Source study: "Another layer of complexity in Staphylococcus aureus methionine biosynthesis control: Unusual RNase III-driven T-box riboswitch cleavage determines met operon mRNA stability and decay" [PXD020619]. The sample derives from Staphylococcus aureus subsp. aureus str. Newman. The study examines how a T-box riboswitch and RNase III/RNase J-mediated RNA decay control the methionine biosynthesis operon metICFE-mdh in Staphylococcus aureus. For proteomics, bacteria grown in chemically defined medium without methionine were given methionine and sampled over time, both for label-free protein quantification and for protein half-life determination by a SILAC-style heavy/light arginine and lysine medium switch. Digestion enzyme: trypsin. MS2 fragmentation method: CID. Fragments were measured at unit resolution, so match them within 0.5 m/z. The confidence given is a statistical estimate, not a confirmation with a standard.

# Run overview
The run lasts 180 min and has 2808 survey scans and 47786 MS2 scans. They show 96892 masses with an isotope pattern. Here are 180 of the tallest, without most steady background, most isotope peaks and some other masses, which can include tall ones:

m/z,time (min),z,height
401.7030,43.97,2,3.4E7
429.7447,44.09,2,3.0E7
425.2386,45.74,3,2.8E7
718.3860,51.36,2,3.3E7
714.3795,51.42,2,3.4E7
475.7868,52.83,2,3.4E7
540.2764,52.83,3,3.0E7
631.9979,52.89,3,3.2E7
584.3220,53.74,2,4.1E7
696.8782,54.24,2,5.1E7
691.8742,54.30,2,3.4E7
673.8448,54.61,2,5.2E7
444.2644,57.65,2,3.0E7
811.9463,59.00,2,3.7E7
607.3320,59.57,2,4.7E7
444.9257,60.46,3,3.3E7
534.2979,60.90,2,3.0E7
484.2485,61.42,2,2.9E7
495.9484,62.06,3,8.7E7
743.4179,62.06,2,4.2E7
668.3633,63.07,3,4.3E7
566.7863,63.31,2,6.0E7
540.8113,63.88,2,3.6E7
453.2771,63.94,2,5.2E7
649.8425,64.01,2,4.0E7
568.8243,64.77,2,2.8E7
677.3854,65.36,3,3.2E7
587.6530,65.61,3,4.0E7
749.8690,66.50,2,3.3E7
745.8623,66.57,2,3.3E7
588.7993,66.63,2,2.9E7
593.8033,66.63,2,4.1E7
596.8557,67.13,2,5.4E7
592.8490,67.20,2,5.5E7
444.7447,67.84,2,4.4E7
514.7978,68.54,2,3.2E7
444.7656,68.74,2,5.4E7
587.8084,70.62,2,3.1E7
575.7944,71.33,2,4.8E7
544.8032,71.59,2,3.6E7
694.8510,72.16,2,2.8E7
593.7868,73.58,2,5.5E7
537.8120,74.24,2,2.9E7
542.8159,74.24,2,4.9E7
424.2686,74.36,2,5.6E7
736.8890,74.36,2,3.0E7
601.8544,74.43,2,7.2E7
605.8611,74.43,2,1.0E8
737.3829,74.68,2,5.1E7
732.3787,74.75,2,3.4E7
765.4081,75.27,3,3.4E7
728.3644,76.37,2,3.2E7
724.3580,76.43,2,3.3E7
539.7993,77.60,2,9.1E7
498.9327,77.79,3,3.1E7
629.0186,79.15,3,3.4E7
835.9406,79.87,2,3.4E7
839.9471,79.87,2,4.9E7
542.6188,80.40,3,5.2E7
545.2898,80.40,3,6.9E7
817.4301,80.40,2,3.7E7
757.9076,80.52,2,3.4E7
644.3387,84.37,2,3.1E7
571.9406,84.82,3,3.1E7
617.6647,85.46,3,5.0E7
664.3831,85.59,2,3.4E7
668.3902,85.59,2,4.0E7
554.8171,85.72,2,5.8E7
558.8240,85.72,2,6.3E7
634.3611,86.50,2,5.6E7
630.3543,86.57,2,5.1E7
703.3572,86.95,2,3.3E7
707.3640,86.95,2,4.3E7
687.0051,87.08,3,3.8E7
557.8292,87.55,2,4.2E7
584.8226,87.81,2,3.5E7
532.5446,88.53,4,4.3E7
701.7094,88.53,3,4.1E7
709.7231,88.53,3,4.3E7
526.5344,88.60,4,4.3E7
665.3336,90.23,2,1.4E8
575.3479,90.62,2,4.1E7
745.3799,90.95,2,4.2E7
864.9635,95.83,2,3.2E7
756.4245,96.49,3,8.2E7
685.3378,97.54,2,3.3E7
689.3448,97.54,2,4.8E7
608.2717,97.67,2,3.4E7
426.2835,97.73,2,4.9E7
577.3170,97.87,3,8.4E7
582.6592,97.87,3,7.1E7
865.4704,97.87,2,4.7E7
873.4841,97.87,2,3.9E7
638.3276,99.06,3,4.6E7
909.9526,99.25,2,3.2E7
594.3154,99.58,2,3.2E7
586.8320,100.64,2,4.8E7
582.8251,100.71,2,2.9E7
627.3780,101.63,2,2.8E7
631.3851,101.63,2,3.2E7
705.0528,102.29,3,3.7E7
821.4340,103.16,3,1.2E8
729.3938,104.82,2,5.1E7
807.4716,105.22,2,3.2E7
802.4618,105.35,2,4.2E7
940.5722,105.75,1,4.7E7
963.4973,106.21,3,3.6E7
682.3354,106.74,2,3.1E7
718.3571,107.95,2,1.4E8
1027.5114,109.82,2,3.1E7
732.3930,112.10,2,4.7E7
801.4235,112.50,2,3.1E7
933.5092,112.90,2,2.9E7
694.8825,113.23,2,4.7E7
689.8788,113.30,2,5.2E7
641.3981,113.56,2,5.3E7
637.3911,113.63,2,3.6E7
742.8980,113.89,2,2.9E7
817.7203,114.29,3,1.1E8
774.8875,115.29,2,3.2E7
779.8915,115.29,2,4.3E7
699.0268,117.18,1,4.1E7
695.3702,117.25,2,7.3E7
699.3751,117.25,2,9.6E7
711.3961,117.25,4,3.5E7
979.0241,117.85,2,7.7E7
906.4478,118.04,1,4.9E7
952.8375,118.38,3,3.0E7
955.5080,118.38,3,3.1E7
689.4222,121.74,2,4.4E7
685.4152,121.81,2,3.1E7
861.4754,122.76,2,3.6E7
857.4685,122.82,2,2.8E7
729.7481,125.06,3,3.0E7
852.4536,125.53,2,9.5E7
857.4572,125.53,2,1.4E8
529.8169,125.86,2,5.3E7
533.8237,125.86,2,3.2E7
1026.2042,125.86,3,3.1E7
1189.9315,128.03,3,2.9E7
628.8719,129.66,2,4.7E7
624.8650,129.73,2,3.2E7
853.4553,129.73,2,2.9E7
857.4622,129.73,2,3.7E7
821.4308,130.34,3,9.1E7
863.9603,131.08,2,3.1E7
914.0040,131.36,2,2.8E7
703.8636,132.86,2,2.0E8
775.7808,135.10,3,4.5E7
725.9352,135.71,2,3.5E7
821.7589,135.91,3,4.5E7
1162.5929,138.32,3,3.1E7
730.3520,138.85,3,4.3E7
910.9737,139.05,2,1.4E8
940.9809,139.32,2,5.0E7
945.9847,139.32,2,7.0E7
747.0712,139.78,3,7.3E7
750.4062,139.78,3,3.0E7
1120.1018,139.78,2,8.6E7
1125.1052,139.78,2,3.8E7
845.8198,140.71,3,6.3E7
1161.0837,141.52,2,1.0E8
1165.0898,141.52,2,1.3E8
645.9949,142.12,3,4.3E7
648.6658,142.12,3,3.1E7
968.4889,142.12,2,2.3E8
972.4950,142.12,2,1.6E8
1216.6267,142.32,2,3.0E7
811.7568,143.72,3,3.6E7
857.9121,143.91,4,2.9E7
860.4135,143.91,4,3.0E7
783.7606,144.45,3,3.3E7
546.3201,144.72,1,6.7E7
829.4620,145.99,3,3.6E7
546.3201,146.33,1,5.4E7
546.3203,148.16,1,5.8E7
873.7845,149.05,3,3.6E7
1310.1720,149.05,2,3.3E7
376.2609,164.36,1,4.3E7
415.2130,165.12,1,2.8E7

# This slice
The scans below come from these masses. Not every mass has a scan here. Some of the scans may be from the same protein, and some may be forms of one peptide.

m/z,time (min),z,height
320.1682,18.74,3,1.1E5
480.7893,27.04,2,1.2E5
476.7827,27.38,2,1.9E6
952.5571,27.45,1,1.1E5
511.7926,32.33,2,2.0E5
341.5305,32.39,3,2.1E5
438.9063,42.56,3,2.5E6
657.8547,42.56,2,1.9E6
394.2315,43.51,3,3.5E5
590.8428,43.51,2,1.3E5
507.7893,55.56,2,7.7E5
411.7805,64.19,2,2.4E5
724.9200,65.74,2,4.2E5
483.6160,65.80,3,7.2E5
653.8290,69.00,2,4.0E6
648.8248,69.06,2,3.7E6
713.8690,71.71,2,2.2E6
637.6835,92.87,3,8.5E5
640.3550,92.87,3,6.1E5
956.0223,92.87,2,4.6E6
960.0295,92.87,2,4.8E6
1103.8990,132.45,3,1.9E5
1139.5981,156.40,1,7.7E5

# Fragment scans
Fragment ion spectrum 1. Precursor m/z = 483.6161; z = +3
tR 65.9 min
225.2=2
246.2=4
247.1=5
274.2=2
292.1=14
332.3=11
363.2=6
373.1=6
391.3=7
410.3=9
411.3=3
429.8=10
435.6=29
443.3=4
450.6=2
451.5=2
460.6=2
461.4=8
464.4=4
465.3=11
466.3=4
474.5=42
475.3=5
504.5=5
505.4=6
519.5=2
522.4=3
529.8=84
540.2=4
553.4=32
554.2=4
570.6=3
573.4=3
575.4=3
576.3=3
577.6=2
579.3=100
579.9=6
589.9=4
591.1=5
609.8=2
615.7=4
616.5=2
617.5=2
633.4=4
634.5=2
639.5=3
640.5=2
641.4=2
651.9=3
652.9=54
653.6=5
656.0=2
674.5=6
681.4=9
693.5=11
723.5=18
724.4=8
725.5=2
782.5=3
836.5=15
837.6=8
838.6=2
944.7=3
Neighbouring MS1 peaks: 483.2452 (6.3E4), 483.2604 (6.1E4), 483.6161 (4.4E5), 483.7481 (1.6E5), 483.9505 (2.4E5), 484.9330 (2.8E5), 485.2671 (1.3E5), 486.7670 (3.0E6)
Call: SGFVSIIGR(+10)PNVGK(+8)
Assignment confidence: 0.99
Protein: GTPase Era (era, A6QHB0)
Ion assignments:
* 292.1 = b3
* 391.3 = b4
* 429.8 = y8++
* 435.6 = y12+++
* 522.4 = y5
* 529.8 = y10++
* 579.3 = y11++
* 652.9 = y12++
* 681.4 = y13++

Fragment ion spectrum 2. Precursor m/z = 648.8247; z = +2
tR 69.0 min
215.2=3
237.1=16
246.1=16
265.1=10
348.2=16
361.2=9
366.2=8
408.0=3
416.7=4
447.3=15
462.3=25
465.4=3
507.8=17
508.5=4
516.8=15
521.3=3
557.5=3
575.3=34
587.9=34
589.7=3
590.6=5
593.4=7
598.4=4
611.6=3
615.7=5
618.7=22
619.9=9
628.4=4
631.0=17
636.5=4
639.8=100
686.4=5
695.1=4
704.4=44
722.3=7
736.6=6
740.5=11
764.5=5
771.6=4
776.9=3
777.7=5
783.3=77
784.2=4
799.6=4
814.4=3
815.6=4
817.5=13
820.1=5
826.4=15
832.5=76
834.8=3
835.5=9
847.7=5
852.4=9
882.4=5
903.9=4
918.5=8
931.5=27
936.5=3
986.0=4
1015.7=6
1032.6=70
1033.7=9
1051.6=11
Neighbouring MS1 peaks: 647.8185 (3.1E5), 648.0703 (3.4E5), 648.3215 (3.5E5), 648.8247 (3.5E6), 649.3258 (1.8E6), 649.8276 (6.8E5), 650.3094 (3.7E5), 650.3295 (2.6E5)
Call: TYTVQELTDAR
Assignment confidence: 0.99
Protein: Aspartate-semialdehyde dehydrogenase (asd, A0A0H3KGC8)
Ion assignments:
* 237.1 = a2
* 246.1 = y2
* 265.1 = b2
* 348.2 = b3-H2O
* 361.2 = y3
* 366.2 = b3
* 416.7 = y7++
* 447.3 = b4-H2O
* 462.3 = y4
* 465.4 = b4
* 507.8 = y9-H2O++
* 516.8 = y9++
* 575.3 = y5
* 593.4 = b5
* 598.4 = y10++
* 639.8 = parent-H2O++
* 686.4 = y6-H2O
* 704.4 = y6
* 722.3 = b6
* 814.4 = y7-H2O
* 817.5 = b7-H2O
* 832.5 = y7
* 835.5 = b7
* 918.5 = b8-H2O
* 931.5 = y8
* 936.5 = b8
* 1015.7 = y9-NH3
* 1032.6 = y9
* 1033.7 = y9 iso1
* 1051.6 = b9

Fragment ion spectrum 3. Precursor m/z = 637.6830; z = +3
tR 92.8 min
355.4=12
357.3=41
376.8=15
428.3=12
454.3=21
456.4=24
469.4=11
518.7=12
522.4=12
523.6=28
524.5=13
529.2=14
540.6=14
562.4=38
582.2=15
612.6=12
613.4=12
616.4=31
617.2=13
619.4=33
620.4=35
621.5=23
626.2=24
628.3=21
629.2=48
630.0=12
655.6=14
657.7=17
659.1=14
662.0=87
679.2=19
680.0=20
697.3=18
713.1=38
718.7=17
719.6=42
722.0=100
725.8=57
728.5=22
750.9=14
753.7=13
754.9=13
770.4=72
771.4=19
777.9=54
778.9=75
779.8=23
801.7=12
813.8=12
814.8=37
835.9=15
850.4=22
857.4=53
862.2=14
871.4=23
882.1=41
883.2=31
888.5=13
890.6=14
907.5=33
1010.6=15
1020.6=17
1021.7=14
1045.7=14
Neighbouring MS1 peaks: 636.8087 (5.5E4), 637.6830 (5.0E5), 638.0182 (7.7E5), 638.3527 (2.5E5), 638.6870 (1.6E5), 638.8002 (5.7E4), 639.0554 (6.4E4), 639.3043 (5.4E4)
Call: GIIANPNC(cam)STIQSVVPLK
Assignment confidence: 0.99
Protein: Aspartate-semialdehyde dehydrogenase (asd, A0A0H3KGC8)
Ion assignments:
* 355.4 = b4
* 357.3 = y3
* 456.4 = y4
* 469.4 = b5
* 562.4 = b11-H2O++
* 616.4 = y11++
* 679.2 = b13++
* 719.6 = b14-H2O++
* 722.0 = y13++
* 728.5 = b14++
* 770.4 = y7
* 771.4 = y7 iso1
* 777.9 = b15++
* 778.9 = y14++
* 814.8 = y15++

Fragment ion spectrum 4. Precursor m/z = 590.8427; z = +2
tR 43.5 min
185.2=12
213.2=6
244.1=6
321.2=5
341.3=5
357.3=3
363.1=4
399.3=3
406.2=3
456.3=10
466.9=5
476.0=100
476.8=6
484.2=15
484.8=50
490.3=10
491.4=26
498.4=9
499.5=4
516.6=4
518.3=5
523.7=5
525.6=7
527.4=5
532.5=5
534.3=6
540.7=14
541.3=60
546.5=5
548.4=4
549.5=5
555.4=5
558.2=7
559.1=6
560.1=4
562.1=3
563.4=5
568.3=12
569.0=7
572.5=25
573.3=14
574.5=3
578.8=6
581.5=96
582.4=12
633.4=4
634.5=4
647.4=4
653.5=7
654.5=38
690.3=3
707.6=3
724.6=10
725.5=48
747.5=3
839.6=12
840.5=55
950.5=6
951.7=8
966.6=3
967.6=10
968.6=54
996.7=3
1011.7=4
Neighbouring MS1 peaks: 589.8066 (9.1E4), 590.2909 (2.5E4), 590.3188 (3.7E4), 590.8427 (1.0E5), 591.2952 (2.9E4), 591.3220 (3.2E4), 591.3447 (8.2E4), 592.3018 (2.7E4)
Call: VLQDAYGLK(+8)R(+10)
Assignment confidence: 0.99
Protein: Aspartate-semialdehyde dehydrogenase (asd, A0A0H3KGC8)
Ion assignments:
* 185.2 = y1 or a2
* 213.2 = b2
* 321.2 = y2
* 341.3 = b3
* 456.3 = b4
* 476.0 = y8-H2O++
* 484.8 = y8++
* 491.4 = y4
* 527.4 = b5
* 541.3 = y9++
* 581.5 = parent-H2O++
* 654.5 = y5
* 690.3 = b6
* 725.5 = y6
* 747.5 = b7
* 840.5 = y7
* 950.5 = y8-H2O
* 951.7 = y8-NH3
* 968.6 = y8
* 996.7 = b9

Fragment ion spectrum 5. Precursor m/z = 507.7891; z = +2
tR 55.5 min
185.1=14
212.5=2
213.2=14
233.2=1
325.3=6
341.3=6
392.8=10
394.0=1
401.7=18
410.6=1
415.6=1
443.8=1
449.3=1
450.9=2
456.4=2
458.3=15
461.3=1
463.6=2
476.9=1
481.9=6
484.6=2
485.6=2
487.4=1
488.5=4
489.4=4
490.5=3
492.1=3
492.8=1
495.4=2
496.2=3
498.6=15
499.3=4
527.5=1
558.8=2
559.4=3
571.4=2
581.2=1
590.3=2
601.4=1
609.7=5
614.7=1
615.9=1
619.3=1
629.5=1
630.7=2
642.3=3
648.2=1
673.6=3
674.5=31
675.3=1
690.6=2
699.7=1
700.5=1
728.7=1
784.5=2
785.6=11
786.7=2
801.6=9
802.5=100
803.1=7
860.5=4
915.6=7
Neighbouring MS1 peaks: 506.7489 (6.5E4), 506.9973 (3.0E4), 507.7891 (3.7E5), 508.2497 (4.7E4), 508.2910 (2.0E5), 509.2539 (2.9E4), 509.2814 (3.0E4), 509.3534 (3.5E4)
Relative to scan 4, the neutral mass is about 166.11 Da lighter. Recurring here: scan 4's b2 and b3. Moved by the same mass: that scan's y4 to 325.3 (y3 here), y5 to 488.5 (y4 here), y6 to 559.4 (y5 here), y7 to 674.5 (y6 here), y8 to 802.5 (y7 here).
Call: VLQDAYGLK(+8)
Assignment confidence: 0.99
Protein: Aspartate-semialdehyde dehydrogenase (asd, A0A0H3KGC8)
Ion assignments:
* 185.1 = a2
* 213.2 = b2
* 325.3 = y3
* 341.3 = b3
* 392.8 = y7-H2O++
* 401.7 = y7++
* 458.3 = y8++
* 488.5 = y4
* 498.6 = parent-H2O++
* 559.4 = y5
* 674.5 = y6
* 675.3 = y6 iso1
* 784.5 = y7-H2O
* 785.6 = y7-NH3
* 786.7 = y7-NH3 iso1
* 802.5 = y7
* 860.5 = b8
* 915.6 = y8

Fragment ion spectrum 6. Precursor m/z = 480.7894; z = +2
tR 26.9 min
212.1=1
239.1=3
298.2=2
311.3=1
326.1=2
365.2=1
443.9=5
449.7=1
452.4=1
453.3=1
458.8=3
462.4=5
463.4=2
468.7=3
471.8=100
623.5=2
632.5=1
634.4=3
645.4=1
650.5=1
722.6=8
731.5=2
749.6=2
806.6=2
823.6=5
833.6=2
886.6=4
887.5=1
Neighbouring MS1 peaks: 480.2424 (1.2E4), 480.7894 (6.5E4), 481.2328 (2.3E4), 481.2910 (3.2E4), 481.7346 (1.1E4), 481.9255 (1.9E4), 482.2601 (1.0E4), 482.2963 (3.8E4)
Call: HTVAQIVGK(+8)
Assignment confidence: 0.99
Protein: Putative competence-damage inducible protein (cinA, A0A0H3K8B0)
Ion assignments:
* 239.1 = b2
* 311.3 = y3
* 471.8 = parent-H2O++
* 623.5 = y6
* 632.5 = b6-H2O
* 650.5 = b6
* 722.6 = y7
* 731.5 = b7-H2O
* 749.6 = b7
* 823.6 = y8

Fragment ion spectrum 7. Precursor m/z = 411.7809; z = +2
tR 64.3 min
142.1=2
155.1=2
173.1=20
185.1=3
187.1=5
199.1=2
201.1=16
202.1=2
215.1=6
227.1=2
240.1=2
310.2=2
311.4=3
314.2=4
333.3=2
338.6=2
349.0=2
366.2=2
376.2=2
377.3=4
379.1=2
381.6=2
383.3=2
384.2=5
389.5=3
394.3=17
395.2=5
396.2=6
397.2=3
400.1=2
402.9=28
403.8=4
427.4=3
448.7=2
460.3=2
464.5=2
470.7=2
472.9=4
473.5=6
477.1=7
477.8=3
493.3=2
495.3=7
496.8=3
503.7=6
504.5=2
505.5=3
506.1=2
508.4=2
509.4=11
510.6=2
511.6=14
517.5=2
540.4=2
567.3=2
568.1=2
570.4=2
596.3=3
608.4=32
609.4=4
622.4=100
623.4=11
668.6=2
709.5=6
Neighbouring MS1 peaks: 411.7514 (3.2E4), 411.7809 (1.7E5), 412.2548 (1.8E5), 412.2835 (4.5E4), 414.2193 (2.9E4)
Call: SILILQK(+8)
Assignment confidence: 0.30
Could also be: SLILIQK(+8) - 0.30; SILLLQK(+8) - 0.30
Protein: Uncharacterized protein (NWMN_1606, A0A0H3KH13)
Ion assignments, taking the likeliest candidate:
* 173.1 = a2
* 201.1 = b2
* 314.2 = b3
* 396.2 = y3
* 402.9 = parent-H2O++
* 427.4 = b4
* 509.4 = y4
* 622.4 = y5
* 623.4 = y5 iso1

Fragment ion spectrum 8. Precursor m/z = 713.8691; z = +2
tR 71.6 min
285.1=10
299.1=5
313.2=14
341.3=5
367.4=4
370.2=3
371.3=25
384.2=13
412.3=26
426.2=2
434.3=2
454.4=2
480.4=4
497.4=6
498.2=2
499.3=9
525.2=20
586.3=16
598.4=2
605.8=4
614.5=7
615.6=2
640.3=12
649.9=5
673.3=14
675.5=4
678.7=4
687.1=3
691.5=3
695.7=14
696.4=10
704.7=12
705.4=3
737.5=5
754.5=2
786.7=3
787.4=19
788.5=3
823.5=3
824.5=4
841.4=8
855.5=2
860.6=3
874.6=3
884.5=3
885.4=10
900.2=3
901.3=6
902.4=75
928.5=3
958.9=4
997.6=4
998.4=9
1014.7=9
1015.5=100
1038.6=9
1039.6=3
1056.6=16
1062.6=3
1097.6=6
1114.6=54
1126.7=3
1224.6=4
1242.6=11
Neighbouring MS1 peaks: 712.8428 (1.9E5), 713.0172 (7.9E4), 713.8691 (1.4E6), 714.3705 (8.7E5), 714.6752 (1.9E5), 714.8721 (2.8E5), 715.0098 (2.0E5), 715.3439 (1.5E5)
Call: AGAIVIDNSSQWR(+10)
Assignment confidence: 0.99
Protein: Aspartate-semialdehyde dehydrogenase (asd, A0A0H3KGC8)
Ion assignments:
* 285.1 = a4
* 313.2 = b4
* 371.3 = y2
* 384.2 = a5
* 412.3 = b5
* 497.4 = a6
* 499.3 = y3
* 525.2 = b6
* 586.3 = y4
* 614.5 = y10++
* 640.3 = b7
* 649.9 = y11++
* 673.3 = y5
* 704.7 = parent-H2O++
* 737.5 = b8-NH3
* 754.5 = b8
* 787.4 = y6
* 788.5 = y6 iso1
* 823.5 = b9-H2O
* 824.5 = b9-NH3
* 841.4 = b9
* 885.4 = y7-NH3
* 902.4 = y7
* 928.5 = b10
* 998.4 = y8-NH3
* 1015.5 = y8
* 1038.6 = b11-H2O
* 1056.6 = b11
* 1097.6 = y9-NH3
* 1114.6 = y9
* 1224.6 = b12-H2O
* 1242.6 = b12

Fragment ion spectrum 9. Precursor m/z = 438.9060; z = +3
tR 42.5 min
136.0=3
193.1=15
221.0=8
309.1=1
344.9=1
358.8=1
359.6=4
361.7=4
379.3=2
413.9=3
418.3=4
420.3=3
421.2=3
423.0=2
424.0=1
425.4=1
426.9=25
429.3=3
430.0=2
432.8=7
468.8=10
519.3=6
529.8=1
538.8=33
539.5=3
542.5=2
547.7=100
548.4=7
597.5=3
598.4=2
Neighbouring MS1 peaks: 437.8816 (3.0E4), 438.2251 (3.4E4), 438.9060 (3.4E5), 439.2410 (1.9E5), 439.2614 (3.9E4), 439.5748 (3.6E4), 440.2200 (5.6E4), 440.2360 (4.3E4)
Call: GYGTTLGNSLR(+10)R(+10)
Assignment confidence: 0.90
Protein: DNA-directed RNA polymerase subunit alpha (rpoA, A6QJ66)
Ion assignments:
* 136.0 = imm(Y)
* 193.1 = a2
* 221.0 = b2
* 361.7 = y6++
* 418.3 = y7++
* 468.8 = y8++
* 519.3 = y9++
* 538.8 = y10-H2O++
* 547.7 = y10++

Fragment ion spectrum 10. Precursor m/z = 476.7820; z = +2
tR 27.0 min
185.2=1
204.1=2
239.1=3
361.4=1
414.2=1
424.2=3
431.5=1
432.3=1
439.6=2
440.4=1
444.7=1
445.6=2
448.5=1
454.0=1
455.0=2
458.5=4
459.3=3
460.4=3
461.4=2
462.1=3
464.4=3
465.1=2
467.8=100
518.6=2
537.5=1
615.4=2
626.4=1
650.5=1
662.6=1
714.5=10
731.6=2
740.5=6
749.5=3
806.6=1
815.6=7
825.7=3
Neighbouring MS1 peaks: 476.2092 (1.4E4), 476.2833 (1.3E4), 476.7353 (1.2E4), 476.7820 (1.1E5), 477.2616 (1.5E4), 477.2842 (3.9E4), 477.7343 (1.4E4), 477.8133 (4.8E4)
Against scan 6, the neutral mass is about 8.01 Da lighter. Shared peaks include that scan's b2 and b7. Moved by the same mass: that scan's y6 to 615.4, y7 to 714.5, y8 to 815.6.
Call: HTVAQIVGK
Assignment confidence: 0.99
Protein: Putative competence-damage inducible protein (cinA, A0A0H3K8B0)
Ion assignments:
* 239.1 = b2
* 467.8 = parent-H2O++
* 615.4 = y6
* 714.5 = y7
* 731.6 = b7-H2O
* 749.5 = b7
* 815.6 = y8

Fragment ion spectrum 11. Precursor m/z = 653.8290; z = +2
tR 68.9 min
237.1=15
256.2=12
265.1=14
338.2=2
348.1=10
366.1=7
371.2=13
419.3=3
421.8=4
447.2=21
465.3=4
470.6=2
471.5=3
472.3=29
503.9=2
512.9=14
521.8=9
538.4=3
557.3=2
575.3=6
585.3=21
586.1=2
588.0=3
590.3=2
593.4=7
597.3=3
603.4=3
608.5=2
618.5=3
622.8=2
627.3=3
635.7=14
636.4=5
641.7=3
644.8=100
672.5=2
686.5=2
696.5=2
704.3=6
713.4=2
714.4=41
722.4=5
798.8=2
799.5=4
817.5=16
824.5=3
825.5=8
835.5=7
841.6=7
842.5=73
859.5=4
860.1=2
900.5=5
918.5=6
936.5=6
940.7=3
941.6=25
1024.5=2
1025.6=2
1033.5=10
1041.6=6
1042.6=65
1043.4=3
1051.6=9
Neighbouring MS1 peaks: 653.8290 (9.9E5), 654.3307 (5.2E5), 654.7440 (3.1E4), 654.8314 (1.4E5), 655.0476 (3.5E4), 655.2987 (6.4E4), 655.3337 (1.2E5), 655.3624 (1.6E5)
Compared with scan 2, this peptide measures about 10.01 Da heavier. Recurring here: scan 2's b2, b4, b5, b6, b7, b8 and b9. Shifted by that mass: scan 2's y2 to 256.2, y3 to 371.2, y4 to 472.3, y5 to 585.3, y6 to 714.4.
Call: TYTVQELTDAR(+10)
Assignment confidence: 0.99
Protein: Aspartate-semialdehyde dehydrogenase (asd, A0A0H3KGC8)
Ion assignments:
* 237.1 = a2
* 256.2 = y2
* 265.1 = b2
* 338.2 = a3
* 348.1 = b3-H2O
* 371.2 = y3
* 421.8 = y7++
* 447.2 = b4-H2O
* 465.3 = b4
* 471.5 = y8++
* 472.3 = y4
* 512.9 = y9-H2O++
* 521.8 = y9++
* 575.3 = b5-H2O
* 585.3 = y5
* 593.4 = b5
* 603.4 = y10++
* 644.8 = parent-H2O++
* 696.5 = y6-H2O
* 704.3 = b6-H2O
* 714.4 = y6
* 722.4 = b6
* 817.5 = b7-H2O
* 824.5 = y7-H2O
* 825.5 = y7-NH3
* 835.5 = b7
* 842.5 = y7
* 918.5 = b8-H2O
* 936.5 = b8
* 941.6 = y8
* 1025.6 = y9-NH3
* 1033.5 = b9-H2O
* 1042.6 = y9
* 1051.6 = b9

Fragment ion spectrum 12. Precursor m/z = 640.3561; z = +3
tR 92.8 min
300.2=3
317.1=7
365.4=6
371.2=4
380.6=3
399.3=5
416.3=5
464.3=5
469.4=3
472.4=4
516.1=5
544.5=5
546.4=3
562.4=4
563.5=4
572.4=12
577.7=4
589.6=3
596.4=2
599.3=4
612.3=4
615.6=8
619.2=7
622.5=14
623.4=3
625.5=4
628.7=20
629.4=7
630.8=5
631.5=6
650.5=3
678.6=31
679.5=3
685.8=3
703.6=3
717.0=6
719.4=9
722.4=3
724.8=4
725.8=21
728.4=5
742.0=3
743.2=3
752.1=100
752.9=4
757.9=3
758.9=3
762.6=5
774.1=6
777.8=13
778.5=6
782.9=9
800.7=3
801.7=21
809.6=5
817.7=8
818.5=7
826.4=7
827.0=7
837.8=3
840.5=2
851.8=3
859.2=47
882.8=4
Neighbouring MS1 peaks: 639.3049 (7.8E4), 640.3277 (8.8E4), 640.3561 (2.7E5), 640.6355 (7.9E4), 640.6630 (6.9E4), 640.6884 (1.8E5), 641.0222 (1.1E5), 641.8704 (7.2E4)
Relative to scan 3, the neutral mass is about 8.02 Da heavier. Shared peaks include scan 3's b5 and b15++. Moved by the same mass, divided by the ion's charge: that scan's y3 to 365.4, y7 to 778.5, y13++ to 725.8, y14++ to 782.9.
Call: GIIANPNC(cam)STIQSVVPLK(+8)
Assignment confidence: 0.90
Protein: Aspartate-semialdehyde dehydrogenase (asd, A0A0H3KGC8)
Ion assignments:
* 365.4 = y3
* 469.4 = b5
* 563.5 = y5
* 650.5 = y6
* 678.6 = b13++
* 719.4 = b14-H2O++
* 725.8 = y13++
* 777.8 = b15++
* 778.5 = y7
* 782.9 = y14++
* 817.7 = b16-H2O++
* 840.5 = b8

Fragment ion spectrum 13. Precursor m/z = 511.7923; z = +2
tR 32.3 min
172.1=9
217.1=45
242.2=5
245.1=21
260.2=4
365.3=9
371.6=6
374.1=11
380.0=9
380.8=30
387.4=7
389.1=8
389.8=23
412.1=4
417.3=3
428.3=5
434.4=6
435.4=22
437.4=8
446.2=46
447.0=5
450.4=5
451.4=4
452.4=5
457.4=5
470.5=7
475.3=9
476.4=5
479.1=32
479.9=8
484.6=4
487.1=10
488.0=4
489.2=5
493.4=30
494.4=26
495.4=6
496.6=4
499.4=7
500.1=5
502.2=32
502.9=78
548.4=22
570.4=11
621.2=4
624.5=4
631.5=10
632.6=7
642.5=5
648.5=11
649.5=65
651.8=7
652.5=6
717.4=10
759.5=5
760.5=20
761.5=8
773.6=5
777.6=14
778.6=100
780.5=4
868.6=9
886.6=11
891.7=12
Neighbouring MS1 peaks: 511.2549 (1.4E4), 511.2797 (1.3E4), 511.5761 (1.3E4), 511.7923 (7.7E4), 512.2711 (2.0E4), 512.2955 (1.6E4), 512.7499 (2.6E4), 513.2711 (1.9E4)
Call: MLETLNR(+10)K(+8)
Assignment confidence: 0.99
Protein: Aspartate-semialdehyde dehydrogenase (asd, A0A0H3KGC8)
Ion assignments:
* 217.1 = a2
* 245.1 = b2
* 374.1 = b3
* 389.8 = y6++
* 417.3 = y3-H2O
* 435.4 = y3
* 446.2 = y7++
* 475.3 = b4
* 502.9 = parent-H2O++
* 548.4 = y4
* 570.4 = b5-H2O
* 631.5 = y5-H2O
* 649.5 = y5
* 760.5 = y6-H2O
* 778.6 = y6
* 868.6 = b7
* 891.7 = y7

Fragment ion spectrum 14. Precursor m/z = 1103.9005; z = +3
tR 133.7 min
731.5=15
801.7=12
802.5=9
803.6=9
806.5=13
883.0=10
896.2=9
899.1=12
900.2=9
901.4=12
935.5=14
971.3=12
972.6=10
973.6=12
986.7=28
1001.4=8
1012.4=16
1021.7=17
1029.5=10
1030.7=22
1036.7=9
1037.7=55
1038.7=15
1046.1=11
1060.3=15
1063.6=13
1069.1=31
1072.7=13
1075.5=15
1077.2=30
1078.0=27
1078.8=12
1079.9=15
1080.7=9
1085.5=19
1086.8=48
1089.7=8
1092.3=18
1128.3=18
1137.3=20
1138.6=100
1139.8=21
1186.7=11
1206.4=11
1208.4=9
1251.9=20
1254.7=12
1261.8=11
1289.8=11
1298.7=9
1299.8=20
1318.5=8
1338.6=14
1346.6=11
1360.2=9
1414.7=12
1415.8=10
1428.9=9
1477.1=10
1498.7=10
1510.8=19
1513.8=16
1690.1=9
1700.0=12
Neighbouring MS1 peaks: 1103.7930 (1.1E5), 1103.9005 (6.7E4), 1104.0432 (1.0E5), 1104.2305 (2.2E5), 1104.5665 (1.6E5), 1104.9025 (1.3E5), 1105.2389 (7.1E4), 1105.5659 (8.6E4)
Call: VGQSSDFDK(+8)LTLDVWTNGSITPQESVSLAAK(+8)
Assignment confidence: 0.90
Protein: DNA-directed RNA polymerase subunit alpha (rpoA, A6QJ66)
Ion assignments:
* 899.1 = y17++
* 901.4 = b16++
* 972.6 = b9
* 986.7 = b18++
* 1037.7 = y10
* 1038.7 = y10 iso1
* 1085.5 = b10
* 1086.8 = b20++
* 1137.3 = b21++
* 1138.6 = y11
* 1139.8 = y11 iso1
* 1186.7 = b11
* 1251.9 = y12
* 1299.8 = b12
* 1338.6 = y13
* 1414.7 = b13
* 1415.8 = b13 iso1
* 1513.8 = b14
* 1700.0 = b15

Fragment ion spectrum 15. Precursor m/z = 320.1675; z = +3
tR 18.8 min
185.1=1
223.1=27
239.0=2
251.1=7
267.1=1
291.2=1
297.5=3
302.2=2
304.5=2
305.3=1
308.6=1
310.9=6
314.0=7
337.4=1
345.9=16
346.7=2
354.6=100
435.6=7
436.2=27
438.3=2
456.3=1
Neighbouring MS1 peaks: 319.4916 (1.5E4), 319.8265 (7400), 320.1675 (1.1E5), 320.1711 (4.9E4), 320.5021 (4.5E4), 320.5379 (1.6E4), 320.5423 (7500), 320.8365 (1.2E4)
Call: SYNC(cam)LK(+8)R(+10)
Assignment confidence: 0.95
Protein: DNA-directed RNA polymerase subunit alpha (rpoA, A6QJ66)
Ion assignments:
* 223.1 = a2
* 251.1 = b2
* 297.5 = y4++
* 354.6 = y5++
* 436.2 = y6++

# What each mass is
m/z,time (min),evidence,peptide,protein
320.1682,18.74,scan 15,SYNC(cam)LK(+8)R(+10),rpoA
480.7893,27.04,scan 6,HTVAQIVGK(+8),cinA
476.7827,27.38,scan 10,HTVAQIVGK,cinA
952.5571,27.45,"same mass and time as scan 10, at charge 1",HTVAQIVGK,cinA
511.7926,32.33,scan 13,MLETLNR(+10)K(+8),asd
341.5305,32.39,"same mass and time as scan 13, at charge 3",MLETLNR(+10)K(+8),asd
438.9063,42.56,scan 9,GYGTTLGNSLR(+10)R(+10),rpoA
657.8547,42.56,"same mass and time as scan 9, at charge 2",GYGTTLGNSLR(+10)R(+10),rpoA
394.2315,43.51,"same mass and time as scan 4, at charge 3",VLQDAYGLK(+8)R(+10),asd
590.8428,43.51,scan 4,VLQDAYGLK(+8)R(+10),asd
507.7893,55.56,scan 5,VLQDAYGLK(+8),asd
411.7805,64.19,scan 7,SILILQK(+8) (I or L uncertain),Uncharacterized protein (A0A0H3KH13)
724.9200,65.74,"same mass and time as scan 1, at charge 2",SGFVSIIGR(+10)PNVGK(+8),era
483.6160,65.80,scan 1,SGFVSIIGR(+10)PNVGK(+8),era
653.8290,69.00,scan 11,TYTVQELTDAR(+10),asd
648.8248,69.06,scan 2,TYTVQELTDAR,asd
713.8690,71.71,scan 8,AGAIVIDNSSQWR(+10),asd
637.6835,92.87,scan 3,GIIANPNC(cam)STIQSVVPLK,asd
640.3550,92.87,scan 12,GIIANPNC(cam)STIQSVVPLK(+8),asd
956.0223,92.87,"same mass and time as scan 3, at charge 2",GIIANPNC(cam)STIQSVVPLK,asd
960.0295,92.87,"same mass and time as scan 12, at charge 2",GIIANPNC(cam)STIQSVVPLK(+8),asd
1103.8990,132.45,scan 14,VGQSSDFDK(+8)LTLDVWTNGSITPQESVSLAAK(+8),rpoA
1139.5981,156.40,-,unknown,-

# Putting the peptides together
- Scans 2, 3, 4, 5, 8, 11, 12 and 13: 6 peptides of Aspartate-semialdehyde dehydrogenase (asd, A0A0H3KGC8). These scans cover residues 17-24, 50-60, 87-99 and 119-146 of its 329 residues.
- Scans 9, 14 and 15: 3 peptides of DNA-directed RNA polymerase subunit alpha (rpoA, A6QJ66). These scans cover residues 31-42, 185-215 and 262-268 of its 314 residues.